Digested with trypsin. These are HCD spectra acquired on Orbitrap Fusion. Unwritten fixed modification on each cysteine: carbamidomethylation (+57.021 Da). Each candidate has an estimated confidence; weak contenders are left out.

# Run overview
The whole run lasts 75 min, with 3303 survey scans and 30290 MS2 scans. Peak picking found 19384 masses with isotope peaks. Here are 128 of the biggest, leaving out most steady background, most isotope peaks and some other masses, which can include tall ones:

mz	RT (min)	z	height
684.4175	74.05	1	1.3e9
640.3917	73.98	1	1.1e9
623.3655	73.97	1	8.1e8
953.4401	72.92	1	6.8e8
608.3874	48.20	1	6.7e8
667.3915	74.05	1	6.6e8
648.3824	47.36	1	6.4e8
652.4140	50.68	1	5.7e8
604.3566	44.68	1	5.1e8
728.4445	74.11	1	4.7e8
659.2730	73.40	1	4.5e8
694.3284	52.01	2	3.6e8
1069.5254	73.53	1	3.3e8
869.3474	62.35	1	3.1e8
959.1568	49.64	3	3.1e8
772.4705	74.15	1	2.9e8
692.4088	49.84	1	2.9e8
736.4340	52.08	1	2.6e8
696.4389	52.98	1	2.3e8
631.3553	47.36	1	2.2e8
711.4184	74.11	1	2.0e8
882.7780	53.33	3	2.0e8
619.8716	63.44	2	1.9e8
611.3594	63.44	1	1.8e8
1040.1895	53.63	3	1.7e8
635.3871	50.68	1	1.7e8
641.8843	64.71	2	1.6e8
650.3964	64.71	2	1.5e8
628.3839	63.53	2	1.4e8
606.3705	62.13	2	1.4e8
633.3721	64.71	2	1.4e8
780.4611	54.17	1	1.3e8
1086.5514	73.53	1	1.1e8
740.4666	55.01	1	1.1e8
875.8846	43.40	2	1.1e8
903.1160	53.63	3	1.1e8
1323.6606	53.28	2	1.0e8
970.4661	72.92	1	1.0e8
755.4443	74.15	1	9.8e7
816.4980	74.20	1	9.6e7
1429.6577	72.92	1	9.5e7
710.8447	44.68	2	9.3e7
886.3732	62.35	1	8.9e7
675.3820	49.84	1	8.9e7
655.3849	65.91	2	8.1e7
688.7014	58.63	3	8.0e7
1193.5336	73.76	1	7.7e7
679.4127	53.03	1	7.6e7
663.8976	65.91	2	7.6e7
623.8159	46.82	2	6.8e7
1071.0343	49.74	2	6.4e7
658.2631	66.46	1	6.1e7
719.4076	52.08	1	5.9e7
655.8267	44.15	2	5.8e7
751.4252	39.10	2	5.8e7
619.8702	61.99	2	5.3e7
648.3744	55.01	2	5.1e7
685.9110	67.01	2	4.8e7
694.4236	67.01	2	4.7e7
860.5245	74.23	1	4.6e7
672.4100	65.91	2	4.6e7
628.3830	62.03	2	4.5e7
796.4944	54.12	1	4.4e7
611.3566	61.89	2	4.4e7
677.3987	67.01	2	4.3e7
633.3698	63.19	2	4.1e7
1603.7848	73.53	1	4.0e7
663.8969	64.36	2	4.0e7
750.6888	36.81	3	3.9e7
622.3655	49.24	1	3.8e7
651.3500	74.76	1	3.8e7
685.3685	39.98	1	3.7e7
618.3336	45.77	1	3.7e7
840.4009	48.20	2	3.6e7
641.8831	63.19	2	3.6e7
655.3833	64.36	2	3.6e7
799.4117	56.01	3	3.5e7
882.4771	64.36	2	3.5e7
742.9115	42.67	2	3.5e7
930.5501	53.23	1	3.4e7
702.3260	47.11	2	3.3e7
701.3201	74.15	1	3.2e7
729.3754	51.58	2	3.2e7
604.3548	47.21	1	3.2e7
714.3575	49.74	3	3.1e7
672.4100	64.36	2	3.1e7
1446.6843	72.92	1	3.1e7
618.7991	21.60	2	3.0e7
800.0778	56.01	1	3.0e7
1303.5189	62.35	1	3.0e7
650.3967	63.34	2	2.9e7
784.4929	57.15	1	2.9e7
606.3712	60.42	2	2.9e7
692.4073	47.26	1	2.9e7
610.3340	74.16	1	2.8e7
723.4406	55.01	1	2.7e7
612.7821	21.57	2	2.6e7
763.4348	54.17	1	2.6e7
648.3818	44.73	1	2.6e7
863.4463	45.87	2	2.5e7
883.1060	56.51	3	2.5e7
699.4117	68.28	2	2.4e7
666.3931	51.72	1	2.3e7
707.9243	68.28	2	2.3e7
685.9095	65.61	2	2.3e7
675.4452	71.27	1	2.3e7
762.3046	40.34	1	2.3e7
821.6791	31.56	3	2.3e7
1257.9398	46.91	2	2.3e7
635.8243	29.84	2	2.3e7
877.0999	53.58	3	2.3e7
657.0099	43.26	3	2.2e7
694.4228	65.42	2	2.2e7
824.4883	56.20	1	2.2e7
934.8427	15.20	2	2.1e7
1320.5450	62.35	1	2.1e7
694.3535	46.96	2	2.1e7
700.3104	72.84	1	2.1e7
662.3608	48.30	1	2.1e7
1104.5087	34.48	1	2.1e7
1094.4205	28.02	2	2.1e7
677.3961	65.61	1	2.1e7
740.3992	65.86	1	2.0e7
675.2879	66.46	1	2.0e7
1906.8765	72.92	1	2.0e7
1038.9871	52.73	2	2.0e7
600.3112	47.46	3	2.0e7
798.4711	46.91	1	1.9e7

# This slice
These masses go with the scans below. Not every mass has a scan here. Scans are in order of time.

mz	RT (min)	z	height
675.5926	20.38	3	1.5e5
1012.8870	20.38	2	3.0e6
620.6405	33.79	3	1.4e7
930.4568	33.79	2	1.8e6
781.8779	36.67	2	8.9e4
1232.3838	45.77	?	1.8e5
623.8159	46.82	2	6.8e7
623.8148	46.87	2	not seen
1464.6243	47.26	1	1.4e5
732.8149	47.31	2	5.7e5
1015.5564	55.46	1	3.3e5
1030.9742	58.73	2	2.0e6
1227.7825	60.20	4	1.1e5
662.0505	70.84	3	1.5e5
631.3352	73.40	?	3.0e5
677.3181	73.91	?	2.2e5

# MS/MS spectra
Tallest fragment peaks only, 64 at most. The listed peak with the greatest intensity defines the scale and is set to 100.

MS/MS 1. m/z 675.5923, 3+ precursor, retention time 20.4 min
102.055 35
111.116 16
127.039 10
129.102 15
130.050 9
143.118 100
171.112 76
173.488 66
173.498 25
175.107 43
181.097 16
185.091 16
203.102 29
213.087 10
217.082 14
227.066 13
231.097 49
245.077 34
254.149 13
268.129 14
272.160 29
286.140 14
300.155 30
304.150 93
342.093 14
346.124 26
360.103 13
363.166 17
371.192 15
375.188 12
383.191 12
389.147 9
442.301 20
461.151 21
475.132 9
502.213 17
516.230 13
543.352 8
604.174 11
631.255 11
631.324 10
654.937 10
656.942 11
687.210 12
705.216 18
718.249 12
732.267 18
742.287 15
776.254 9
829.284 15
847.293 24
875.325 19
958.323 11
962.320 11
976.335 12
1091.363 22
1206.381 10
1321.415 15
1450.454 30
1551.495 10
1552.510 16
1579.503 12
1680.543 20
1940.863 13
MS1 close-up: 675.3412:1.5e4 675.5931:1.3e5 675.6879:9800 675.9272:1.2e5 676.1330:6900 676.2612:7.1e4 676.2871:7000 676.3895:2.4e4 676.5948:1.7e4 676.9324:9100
Peptide matches: {"AVTEDDEDEDDDKEDEVG": "90%"}
Fragment annotation: 102.055 E immonium; 143.118 a2; 171.112 b2; 175.107 y2; 254.149 b3-H2O; 272.160 b3; 286.140 y3-H2O; 304.150 y3; 342.093 internal EDD-H2O; 346.124 internal TED; 360.103 internal EDD; 383.191 b4-H2O; 461.151 internal TEDD; 475.132 internal DDED; 502.213 internal KEDE; 516.230 b5; 631.255 b6; 742.287 b7-H2O; 875.325 b8

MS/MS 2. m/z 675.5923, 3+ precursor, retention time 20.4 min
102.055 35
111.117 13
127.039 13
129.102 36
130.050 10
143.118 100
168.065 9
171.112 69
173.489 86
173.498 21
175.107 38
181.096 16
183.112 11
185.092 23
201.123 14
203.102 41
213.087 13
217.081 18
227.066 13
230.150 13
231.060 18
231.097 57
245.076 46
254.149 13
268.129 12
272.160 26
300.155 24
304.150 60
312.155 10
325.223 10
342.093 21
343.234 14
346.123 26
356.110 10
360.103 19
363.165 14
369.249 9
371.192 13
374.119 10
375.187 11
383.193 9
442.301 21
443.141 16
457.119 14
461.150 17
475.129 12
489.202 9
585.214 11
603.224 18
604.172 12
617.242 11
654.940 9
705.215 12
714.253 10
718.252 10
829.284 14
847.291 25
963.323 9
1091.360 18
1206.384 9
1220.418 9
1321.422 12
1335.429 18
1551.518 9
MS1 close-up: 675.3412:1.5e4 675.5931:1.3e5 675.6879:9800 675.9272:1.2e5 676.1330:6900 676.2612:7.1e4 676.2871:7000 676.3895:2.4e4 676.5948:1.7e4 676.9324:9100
Same precursor as scan 1 and at about the same time. Shared peaks include scan 1's b2, b3, y2 and y3.
Peptide matches: {"AVTEDDEDEDDDKEDEVG": "60%"}
Fragment annotation: 102.055 E immonium; 143.118 a2; 171.112 b2; 175.107 y2; 254.149 b3-H2O; 272.160 b3; 304.150 y3; 342.093 internal EDD-H2O; 346.123 internal TED; 356.110 internal EDE-H2O; 360.103 internal EDD; 374.119 internal EDE; 383.193 b4-H2O; 461.150 internal TEDD; 475.129 internal DDED

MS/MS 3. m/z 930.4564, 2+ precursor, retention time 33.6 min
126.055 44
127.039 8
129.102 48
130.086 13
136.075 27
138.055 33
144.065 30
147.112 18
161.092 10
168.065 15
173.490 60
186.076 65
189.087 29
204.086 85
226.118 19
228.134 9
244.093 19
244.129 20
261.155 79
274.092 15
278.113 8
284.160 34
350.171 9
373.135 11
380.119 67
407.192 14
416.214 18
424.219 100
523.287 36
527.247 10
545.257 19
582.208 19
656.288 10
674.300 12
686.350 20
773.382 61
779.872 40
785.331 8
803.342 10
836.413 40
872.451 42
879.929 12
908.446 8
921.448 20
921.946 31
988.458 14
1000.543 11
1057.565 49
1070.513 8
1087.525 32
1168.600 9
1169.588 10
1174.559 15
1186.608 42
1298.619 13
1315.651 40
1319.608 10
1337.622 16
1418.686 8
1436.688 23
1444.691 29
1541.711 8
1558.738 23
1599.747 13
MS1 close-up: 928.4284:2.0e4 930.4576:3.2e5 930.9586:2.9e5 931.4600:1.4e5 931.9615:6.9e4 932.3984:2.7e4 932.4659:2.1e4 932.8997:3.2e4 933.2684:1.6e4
Peptide matches: {"TSLNEEEGKVSYVYNK": "99%"}
Fragment annotation: 129.102 y1-H2O; 130.086 y1-NH3; 136.075 Y immonium; 147.112 y1; 161.092 a2; 189.087 b2; 228.134 internal LN; 244.093 internal NE; 244.129 y2-NH3; 261.155 y2; 278.113 internal YN; 284.160 b3-H2O; 350.171 internal VSY; 373.135 internal NEE; 407.192 y3-NH3; 416.214 b4; 424.219 y3; 523.287 y4; 527.247 b5-H2O; 545.257 b5; 656.288 b6-H2O; 674.300 b6; 686.350 y5; 773.382 y6; 779.872 y13²⁺; 785.331 b7-H2O; 803.342 b7; 836.413 y14²⁺; 872.451 y7; 879.929 y15²⁺; 921.448 precursor-H2O²⁺; 921.946 precursor-NH3²⁺; 988.458 b9; 1000.543 y8; 1057.565 y9; 1087.525 b10; 1168.600 y10-H2O; 1169.588 y10-NH3; 1174.559 b11; 1186.608 y10; 1298.619 y11-NH3; 1315.651 y11; 1319.608 b12-H2O; 1337.622 b12; 1418.686 b13-H2O; 1436.688 b13; 1444.691 y12; 1541.711 y13-NH3; 1558.738 y13; 1599.747 b14

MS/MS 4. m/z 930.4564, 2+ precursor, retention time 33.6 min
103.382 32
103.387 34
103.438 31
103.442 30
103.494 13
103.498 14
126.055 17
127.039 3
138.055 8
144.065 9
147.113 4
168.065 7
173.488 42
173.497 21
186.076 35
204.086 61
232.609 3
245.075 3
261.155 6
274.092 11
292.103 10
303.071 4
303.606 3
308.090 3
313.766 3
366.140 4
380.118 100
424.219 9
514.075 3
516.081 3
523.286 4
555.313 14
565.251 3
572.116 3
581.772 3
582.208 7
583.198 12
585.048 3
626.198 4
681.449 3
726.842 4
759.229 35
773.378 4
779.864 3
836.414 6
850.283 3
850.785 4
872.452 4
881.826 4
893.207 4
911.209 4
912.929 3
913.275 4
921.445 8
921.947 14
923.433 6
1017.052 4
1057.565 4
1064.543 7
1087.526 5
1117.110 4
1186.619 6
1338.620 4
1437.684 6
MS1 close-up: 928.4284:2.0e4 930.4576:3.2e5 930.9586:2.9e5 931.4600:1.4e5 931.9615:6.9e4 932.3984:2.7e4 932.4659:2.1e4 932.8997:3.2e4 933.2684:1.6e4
Same precursor as scan 3 and at about the same time. Shared peaks include scan 3's y3, y4, y6, y7, y9, y10, y13²⁺ and y14²⁺.
Peptide matches: {"TSLNEEEGKVSYVYNK": "90%"}
Fragment annotation: 147.113 y1; 261.155 y2; 424.219 y3; 523.286 y4; 773.378 y6; 779.864 y13²⁺; 836.414 y14²⁺; 872.452 y7; 921.445 precursor-H2O²⁺; 921.947 precursor-NH3²⁺; 1057.565 y9; 1087.526 b10; 1186.619 y10

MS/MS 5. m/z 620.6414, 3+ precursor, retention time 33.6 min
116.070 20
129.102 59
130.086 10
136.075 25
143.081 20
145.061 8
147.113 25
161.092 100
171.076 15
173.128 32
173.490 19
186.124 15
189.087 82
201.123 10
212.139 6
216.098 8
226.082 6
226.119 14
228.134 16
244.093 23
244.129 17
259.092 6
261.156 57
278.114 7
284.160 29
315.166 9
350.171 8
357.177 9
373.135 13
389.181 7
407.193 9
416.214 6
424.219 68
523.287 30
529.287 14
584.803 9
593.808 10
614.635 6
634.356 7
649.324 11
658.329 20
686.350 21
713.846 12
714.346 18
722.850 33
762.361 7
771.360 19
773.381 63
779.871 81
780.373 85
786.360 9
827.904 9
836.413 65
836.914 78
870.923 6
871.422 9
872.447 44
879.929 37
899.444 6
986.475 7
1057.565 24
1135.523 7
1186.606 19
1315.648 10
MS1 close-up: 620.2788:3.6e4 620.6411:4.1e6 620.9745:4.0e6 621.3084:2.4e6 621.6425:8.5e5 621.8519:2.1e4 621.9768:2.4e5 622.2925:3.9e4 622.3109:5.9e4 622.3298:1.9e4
The same neutral mass as scan 3, at another charge and at about the same time. Shared peaks include scan 3's y6, y7, y9, y10, y11, y13²⁺, y14²⁺ and y15²⁺.
Peptide matches: {"TSLNEEEGKVSYVYNK": "99%"}
Fragment annotation: 129.102 y1-H2O; 130.086 y1-NH3; 136.075 Y immonium; 147.113 y1; 161.092 a2; 171.076 b2-H2O; 173.128 internal SL-CO; 186.124 internal GK; 189.087 b2; 201.123 internal SL; 216.098 internal NE-CO; 226.082 internal NE-H2O; 228.134 internal LN; 244.093 internal NE; 244.129 y2-NH3; 259.092 internal EE; 261.156 y2; 278.114 internal YN; 284.160 b3-H2O; 315.166 internal SLN; 350.171 internal VSY; 357.177 internal LNE; 373.135 internal NEE; 407.193 y3-NH3; 416.214 b4; 424.219 y3; 523.287 y4; 529.287 y9²⁺; 584.803 y10-H2O²⁺; 593.808 y10²⁺; 614.635 precursor-H2O³⁺; 649.324 y11-H2O²⁺; 658.329 y11²⁺; 686.350 y5; 713.846 y12-H2O²⁺; 714.346 y12-H2O²⁺ 13C; 722.850 y12²⁺; 771.360 y13-NH3²⁺; 773.381 y6; 779.871 y13²⁺; 780.373 y13²⁺ 13C; 827.904 y14-NH3²⁺; 836.413 y14²⁺; 836.914 y14²⁺ 13C; 870.923 y15-H2O²⁺; 871.422 y15-NH3²⁺; 872.447 y7; 879.929 y15²⁺; 1057.565 y9; 1186.606 y10; 1315.648 y11

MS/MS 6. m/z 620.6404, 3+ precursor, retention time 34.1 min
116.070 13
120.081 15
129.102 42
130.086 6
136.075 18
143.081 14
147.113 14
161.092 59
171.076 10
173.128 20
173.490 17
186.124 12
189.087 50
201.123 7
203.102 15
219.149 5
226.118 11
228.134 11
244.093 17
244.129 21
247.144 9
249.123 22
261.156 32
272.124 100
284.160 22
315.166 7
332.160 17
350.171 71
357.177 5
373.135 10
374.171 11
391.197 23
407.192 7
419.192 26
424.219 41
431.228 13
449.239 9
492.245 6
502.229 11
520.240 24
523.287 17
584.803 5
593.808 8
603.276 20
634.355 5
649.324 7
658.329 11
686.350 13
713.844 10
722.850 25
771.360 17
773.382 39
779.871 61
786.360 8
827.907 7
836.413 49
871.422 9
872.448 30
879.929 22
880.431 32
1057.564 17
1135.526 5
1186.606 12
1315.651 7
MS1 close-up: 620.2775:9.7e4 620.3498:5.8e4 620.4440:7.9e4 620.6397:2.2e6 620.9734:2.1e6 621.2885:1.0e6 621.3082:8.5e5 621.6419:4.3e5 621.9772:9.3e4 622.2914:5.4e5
The same neutral mass as scan 3, in a different charge state. The peaks in common include scan 3's y6, y7, y9, y10, y11, y13²⁺, y14²⁺ and y15²⁺.
Peptide matches: {"TSLNEEEGKVSYVYNK": "99%"}
Fragment annotation: 129.102 y1-H2O; 130.086 y1-NH3; 136.075 Y immonium; 147.113 y1; 161.092 a2; 171.076 b2-H2O; 173.128 internal SL-CO; 186.124 internal GK; 189.087 b2; 201.123 internal SL; 228.134 internal LN; 244.093 internal NE; 244.129 y2-NH3; 261.156 y2; 284.160 b3-H2O; 315.166 internal SLN; 332.160 internal VSY-H2O; 350.171 internal VSY; 357.177 internal LNE; 373.135 internal NEE; 407.192 y3-NH3; 424.219 y3; 449.239 internal VSYV; 523.287 y4; 584.803 y10-H2O²⁺; 593.808 y10²⁺; 649.324 y11-H2O²⁺; 658.329 y11²⁺; 686.350 y5; 713.844 y12-H2O²⁺; 722.850 y12²⁺; 771.360 y13-NH3²⁺; 773.382 y6; 779.871 y13²⁺; 827.907 y14-NH3²⁺; 836.413 y14²⁺; 871.422 y15-NH3²⁺; 872.448 y7; 879.929 y15²⁺; 880.431 y15²⁺ 13C; 1057.564 y9; 1186.606 y10; 1315.651 y11

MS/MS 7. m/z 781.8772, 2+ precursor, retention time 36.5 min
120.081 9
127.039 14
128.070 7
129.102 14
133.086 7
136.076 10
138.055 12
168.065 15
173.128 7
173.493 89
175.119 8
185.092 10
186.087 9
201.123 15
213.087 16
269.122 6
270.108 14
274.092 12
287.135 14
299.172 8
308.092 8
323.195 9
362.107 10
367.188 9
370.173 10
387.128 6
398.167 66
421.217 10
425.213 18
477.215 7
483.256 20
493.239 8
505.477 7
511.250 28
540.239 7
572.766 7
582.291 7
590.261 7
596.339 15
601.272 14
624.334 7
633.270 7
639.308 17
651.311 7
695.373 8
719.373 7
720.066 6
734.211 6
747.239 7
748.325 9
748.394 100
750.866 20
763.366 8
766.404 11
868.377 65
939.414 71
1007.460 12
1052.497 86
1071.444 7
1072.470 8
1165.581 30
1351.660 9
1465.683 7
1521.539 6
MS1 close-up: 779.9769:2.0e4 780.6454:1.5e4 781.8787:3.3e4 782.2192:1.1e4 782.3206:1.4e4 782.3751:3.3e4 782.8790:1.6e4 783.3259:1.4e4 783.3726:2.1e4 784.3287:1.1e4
Peptide matches: {"PDGQILAGGDVDYSR": "99%"}
Fragment annotation: 136.076 Y immonium; 175.119 y1; 185.092 a2; 186.087 internal GQ; 213.087 b2; 270.108 b3; 299.172 internal GQI; 370.173 a4; 398.167 b4; 425.213 y3; 483.256 a5; 493.239 b5-H2O; 511.250 b5; 540.239 y4; 596.339 a6; 624.334 b6; 639.308 y5; 695.373 b7; 868.377 y8; 939.414 y9; 1052.497 y10; 1165.581 y11; 1465.683 y14

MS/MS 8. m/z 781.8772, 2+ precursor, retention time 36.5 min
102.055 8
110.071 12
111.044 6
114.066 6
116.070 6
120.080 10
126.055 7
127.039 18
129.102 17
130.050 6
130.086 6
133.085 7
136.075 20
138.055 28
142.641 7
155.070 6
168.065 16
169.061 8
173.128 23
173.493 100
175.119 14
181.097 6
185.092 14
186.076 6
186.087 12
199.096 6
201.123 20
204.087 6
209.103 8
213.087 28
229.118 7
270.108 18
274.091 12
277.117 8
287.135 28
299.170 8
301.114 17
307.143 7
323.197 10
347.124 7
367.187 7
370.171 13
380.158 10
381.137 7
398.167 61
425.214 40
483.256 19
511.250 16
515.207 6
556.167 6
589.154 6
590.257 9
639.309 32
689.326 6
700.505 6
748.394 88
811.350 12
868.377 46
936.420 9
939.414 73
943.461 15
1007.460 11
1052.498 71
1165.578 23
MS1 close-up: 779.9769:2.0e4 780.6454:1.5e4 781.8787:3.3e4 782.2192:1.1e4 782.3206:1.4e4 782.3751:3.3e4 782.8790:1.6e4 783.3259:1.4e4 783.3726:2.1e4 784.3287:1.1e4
The same precursor as scan 7 and at about the same time. The peaks in common include scan 7's b5, y1, y3, y5, y8, y9, y10 and y11.
Peptide matches: {"PDGQILAGGDVDYSR": "99%"}
Fragment annotation: 136.075 Y immonium; 175.119 y1; 185.092 a2; 186.087 internal GQ; 213.087 b2; 270.108 b3; 299.170 internal GQI; 301.114 internal DGQ; 370.171 a4; 380.158 b4-H2O; 381.137 b4-NH3; 398.167 b4; 425.214 y3; 483.256 a5; 511.250 b5; 639.309 y5; 811.350 y7; 868.377 y8; 939.414 y9; 1052.498 y10; 1165.578 y11

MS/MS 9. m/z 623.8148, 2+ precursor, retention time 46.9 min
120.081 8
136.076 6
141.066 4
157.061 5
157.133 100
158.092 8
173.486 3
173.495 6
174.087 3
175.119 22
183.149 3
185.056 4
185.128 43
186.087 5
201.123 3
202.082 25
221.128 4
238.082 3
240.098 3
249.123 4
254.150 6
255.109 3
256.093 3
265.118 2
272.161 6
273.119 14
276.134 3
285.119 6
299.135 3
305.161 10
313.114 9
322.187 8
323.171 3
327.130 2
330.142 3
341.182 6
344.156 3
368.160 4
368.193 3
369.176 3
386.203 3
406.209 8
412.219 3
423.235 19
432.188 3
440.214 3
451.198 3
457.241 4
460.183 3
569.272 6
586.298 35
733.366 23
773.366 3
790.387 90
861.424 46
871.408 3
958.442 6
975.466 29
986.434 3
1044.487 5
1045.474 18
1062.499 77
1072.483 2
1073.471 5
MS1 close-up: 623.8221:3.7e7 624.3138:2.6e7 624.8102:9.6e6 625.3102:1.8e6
Peptide matches: {"ALSNAGFYTFR": "99%"}
Fragment annotation: 120.081 F immonium; 136.076 Y immonium; 157.133 a2; 158.092 y1-NH3; 174.087 internal SN-CO; 175.119 y1; 185.128 b2; 186.087 internal NA; 201.123 internal LS; 202.082 internal SN; 221.128 internal TF-CO; 249.123 internal TF; 254.150 b3-H2O; 255.109 internal SNA-H2O; 265.118 internal YT; 272.161 b3; 273.119 internal SNA; 276.134 internal AGF; 305.161 y2-NH3; 322.187 y2; 330.142 internal SNAG; 368.160 internal GFY; 368.193 b4-H2O; 369.176 b4-NH3; 386.203 b4; 406.209 y3-NH3; 423.235 y3; 440.214 b5-NH3; 457.241 b5; 569.272 y4-NH3; 586.298 y4; 733.366 y5; 773.366 y6-NH3; 790.387 y6; 861.424 y7; 958.442 y8-NH3; 975.466 y8; 1044.487 y9-H2O; 1045.474 y9-NH3; 1062.499 y9

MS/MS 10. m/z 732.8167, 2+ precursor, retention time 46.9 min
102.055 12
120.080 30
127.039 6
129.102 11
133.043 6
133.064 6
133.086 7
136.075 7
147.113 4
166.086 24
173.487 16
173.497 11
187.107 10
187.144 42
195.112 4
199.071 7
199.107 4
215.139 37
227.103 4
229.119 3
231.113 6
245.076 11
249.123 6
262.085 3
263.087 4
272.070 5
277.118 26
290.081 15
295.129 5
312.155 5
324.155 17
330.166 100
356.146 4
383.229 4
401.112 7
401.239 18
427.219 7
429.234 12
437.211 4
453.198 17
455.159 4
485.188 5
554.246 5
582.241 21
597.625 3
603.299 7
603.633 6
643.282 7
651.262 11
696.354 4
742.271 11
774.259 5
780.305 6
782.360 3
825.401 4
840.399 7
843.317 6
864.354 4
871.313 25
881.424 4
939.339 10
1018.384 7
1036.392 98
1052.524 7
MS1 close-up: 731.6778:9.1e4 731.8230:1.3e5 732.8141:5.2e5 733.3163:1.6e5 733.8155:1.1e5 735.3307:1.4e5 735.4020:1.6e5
Peptide matches: {"TIDVPPEEECEF": "99%"}
Fragment annotation: 102.055 E immonium; 120.080 F immonium; 133.043 C(cam) immonium; 166.086 y1; 187.144 a2; 195.112 internal PP; 199.107 internal PE-CO; 215.139 b2; 227.103 internal PE; 229.119 internal ID; 262.085 internal EC-CO; 272.070 internal EC-H2O; 277.118 y2-H2O; 290.081 internal EC; 295.129 y2; 312.155 b3-H2O; 324.155 internal PPE; 330.166 b3; 356.146 internal PEE; 401.239 a4; 429.234 b4; 453.198 internal PPEE; 455.159 y3; 485.188 internal PEEE; 582.241 internal PPEEE; 742.271 internal PPEEEC; 774.259 internal PEEECE; 881.424 b8; 939.339 y7; 1018.384 y8-H2O; 1036.392 y8

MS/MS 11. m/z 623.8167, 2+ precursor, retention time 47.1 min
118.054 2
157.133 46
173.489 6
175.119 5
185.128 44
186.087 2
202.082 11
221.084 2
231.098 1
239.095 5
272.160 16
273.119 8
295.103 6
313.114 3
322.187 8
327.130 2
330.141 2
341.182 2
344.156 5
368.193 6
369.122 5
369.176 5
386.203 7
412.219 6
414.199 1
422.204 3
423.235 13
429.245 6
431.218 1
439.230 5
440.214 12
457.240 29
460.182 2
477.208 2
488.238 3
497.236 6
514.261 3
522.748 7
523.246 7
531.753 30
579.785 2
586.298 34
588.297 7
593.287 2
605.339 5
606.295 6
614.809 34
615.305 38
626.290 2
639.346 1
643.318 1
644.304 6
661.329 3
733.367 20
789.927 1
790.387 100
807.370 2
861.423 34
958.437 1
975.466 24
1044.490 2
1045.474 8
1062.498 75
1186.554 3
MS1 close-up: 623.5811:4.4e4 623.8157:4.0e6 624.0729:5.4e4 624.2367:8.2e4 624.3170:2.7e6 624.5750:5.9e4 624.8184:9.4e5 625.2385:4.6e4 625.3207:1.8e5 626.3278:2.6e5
Same precursor as scan 9 and at about the same time. Shared peaks include that scan's y2, y3, y4, y5, y6, y7, y8 and y9.
Peptide matches: {"ALSNAGFYTFR": "99%"}
Fragment annotation: 157.133 a2; 175.119 y1; 185.128 b2; 186.087 internal NA; 202.082 internal SN; 272.160 b3; 273.119 internal SNA; 322.187 y2; 330.141 internal SNAG; 368.193 b4-H2O; 369.176 b4-NH3; 386.203 b4; 423.235 y3; 429.245 a5; 431.218 y7²⁺; 439.230 b5-H2O; 440.214 b5-NH3; 457.240 b5; 488.238 y8²⁺; 497.236 b6-NH3; 514.261 b6; 522.748 y9-H2O²⁺; 523.246 y9-NH3²⁺; 531.753 y9²⁺; 579.785 y10-NH3²⁺; 586.298 y4; 588.297 y10²⁺; 614.809 precursor-H2O²⁺; 615.305 precursor-NH3²⁺; 643.318 b7-H2O; 644.304 b7-NH3; 661.329 b7; 733.367 y5; 790.387 y6; 807.370 b8-NH3; 861.423 y7; 958.437 y8-NH3; 975.466 y8; 1044.490 y9-H2O; 1045.474 y9-NH3; 1062.498 y9

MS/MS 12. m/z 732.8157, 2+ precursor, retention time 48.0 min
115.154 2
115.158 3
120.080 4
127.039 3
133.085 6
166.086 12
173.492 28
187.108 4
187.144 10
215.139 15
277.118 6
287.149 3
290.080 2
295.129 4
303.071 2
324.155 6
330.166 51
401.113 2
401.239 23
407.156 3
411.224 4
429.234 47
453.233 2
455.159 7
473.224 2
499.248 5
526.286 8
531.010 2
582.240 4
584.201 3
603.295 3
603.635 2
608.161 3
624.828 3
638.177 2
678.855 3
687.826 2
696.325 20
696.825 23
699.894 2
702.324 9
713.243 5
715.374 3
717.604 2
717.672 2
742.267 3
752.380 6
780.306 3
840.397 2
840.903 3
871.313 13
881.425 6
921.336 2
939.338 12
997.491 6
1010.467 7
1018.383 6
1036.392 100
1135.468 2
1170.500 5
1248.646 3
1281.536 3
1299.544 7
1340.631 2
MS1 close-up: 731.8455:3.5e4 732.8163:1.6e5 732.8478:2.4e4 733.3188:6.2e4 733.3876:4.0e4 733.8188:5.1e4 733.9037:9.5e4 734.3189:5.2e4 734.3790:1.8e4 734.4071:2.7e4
Same precursor as scan 10. Shared peaks include that scan's b3, b4, b8, y1, y2, y3, y7 and y8.
Peptide matches: {"TIDVPPEEECEF": "99%"}
Fragment annotation: 120.080 F immonium; 166.086 y1; 187.144 a2; 215.139 b2; 277.118 y2-H2O; 290.080 internal EC; 295.129 y2; 324.155 internal PPE; 330.166 b3; 401.239 a4; 411.224 b4-H2O; 429.234 b4; 455.159 y3; 526.286 b5; 582.240 internal PPEEE; 584.201 y4; 713.243 y5; 742.267 internal PPEEEC; 752.380 b7; 881.425 b8; 921.336 y7-H2O; 939.338 y7; 1010.467 b9; 1018.383 y8-H2O; 1036.392 y8; 1135.468 y9; 1170.500 b10; 1281.536 b11-H2O; 1299.544 b11

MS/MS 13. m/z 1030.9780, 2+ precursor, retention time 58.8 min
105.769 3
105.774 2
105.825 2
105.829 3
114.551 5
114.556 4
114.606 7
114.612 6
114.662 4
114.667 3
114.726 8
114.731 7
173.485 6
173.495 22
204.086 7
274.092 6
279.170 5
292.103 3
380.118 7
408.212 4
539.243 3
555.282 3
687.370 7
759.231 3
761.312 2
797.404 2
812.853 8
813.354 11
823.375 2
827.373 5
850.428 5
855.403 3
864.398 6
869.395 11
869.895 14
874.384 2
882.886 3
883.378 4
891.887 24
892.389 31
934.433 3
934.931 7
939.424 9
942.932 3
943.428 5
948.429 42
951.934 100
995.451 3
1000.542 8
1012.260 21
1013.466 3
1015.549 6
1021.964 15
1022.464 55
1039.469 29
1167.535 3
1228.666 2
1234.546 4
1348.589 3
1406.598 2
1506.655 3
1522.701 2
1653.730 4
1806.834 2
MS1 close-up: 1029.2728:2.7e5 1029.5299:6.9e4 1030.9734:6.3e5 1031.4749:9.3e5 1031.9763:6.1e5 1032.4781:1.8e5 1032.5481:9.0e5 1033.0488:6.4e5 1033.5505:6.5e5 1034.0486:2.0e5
Peptide matches: {"ASPPGEFHAQPDNGTFELF": "99%"}
Fragment annotation: 279.170 y2; 408.212 y3; 539.243 b6; 555.282 y4; 823.375 b8; 827.373 b16²⁺; 882.886 b17-H2O²⁺; 883.378 b17-NH3²⁺; 891.887 b17²⁺; 892.389 b17²⁺ 13C; 939.424 b18-H2O²⁺; 942.932 y17-H2O²⁺; 943.428 y17-NH3²⁺; 948.429 b18²⁺; 951.934 y17²⁺; 995.451 y18²⁺; 1021.964 precursor-H2O²⁺; 1022.464 b10; 1039.469 y9; 1167.535 y10; 1234.546 b12; 1348.589 b13; 1506.655 b15; 1522.701 y13; 1653.730 b16

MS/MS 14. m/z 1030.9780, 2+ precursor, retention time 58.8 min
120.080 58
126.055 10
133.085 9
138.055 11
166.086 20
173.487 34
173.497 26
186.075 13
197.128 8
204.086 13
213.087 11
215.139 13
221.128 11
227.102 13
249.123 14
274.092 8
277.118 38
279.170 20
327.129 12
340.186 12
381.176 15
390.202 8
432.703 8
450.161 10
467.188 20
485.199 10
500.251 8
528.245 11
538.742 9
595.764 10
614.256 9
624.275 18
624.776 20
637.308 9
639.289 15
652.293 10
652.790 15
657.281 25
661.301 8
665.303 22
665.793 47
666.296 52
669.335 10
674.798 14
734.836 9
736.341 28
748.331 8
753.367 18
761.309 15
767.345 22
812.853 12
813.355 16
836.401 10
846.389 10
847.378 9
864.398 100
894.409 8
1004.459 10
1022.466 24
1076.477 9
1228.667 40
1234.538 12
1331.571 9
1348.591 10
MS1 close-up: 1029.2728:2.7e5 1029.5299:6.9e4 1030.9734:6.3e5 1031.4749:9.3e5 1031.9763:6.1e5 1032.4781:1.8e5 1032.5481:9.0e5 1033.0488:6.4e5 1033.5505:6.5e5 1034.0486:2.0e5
Same precursor as scan 13 and at about the same time. The peaks in common include that scan's b10, b12, b13 and y2.
Peptide matches: {"ASPPGEFHAQPDNGTFELF": "90%"}
Fragment annotation: 120.080 F immonium; 166.086 y1; 279.170 y2; 327.129 internal PDN; 381.176 internal PPGE; 390.202 y3-H2O; 485.199 internal PDNGT; 528.245 internal PPGEF; 639.289 internal PGEFHA; 665.303 internal PPGEFH; 665.793 b13-H2O²⁺; 666.296 b13-H2O²⁺ 13C; 674.798 b13²⁺; 894.409 b9; 1004.459 b10-H2O; 1022.466 b10; 1234.538 b12; 1331.571 b13-NH3; 1348.591 b13

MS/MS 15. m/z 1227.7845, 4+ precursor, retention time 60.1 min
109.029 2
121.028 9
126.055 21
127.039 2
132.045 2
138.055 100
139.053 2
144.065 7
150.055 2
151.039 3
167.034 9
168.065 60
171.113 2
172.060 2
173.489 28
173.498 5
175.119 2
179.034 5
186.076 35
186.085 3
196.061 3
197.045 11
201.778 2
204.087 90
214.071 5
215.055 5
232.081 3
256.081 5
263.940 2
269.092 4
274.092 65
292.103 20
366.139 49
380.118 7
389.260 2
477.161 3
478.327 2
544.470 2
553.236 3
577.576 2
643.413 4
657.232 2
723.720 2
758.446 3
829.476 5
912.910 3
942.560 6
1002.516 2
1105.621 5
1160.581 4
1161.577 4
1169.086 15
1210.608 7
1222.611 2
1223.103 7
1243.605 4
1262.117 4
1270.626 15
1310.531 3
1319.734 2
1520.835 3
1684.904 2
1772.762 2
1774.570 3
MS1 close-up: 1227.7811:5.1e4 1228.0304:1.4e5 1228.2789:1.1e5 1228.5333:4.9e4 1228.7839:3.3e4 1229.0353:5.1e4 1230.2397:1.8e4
Peptide matches: {"NETHATYSNTLYLADEIIIR plus an N-glycan near 2571 Da; its composition is open": "90%"}
Fragment annotation: 138.055 HexNAc fragment; 144.065 HexNAc fragment; 168.065 HexNAc-2H2O; 175.119 y1; 186.076 HexNAc-H2O; 204.087 HexNAc; 274.092 NeuAc-H2O; 292.103 NeuAc; 366.139 HexHexNAc; 553.236 b5; 643.413 y5; 657.232 HexHexNAcNeuAc; 758.446 y6; 829.476 y7; 942.560 y8; 1105.621 y9; 1169.086 Y0²⁺; 1270.626 Y1²⁺; 1520.835 y13

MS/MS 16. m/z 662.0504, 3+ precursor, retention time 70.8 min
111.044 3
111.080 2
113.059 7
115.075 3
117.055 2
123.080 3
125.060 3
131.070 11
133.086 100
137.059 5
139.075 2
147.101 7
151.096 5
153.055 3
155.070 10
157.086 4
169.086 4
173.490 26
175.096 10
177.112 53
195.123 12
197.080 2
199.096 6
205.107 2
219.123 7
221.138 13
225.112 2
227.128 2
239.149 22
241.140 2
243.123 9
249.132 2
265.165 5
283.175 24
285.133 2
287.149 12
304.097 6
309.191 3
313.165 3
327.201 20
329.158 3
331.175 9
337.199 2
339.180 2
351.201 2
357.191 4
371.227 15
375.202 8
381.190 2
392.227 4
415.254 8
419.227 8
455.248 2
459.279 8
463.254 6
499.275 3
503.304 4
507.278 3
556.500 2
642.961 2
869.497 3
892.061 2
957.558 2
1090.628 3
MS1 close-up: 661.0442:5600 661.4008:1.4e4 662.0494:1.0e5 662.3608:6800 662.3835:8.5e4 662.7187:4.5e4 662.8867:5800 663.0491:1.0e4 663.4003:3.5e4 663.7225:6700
Peptide matches: no peptide assigned

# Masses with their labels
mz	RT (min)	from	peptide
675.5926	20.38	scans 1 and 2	AVTEDDEDEDDDKEDEVG
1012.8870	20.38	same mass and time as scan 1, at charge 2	AVTEDDEDEDDDKEDEVG
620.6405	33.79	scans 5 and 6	TSLNEEEGKVSYVYNK
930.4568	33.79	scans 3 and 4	TSLNEEEGKVSYVYNK
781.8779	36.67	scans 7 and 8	PDGQILAGGDVDYSR
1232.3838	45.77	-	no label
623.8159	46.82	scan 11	ALSNAGFYTFR
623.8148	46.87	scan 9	ALSNAGFYTFR
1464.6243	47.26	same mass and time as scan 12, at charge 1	TIDVPPEEECEF
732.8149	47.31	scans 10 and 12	TIDVPPEEECEF
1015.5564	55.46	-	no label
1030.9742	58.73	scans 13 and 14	ASPPGEFHAQPDNGTFELF
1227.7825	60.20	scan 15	NETHATYSNTLYLADEIIIR with an N-glycan of about 2571 Da, composition not settled
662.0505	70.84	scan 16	no label
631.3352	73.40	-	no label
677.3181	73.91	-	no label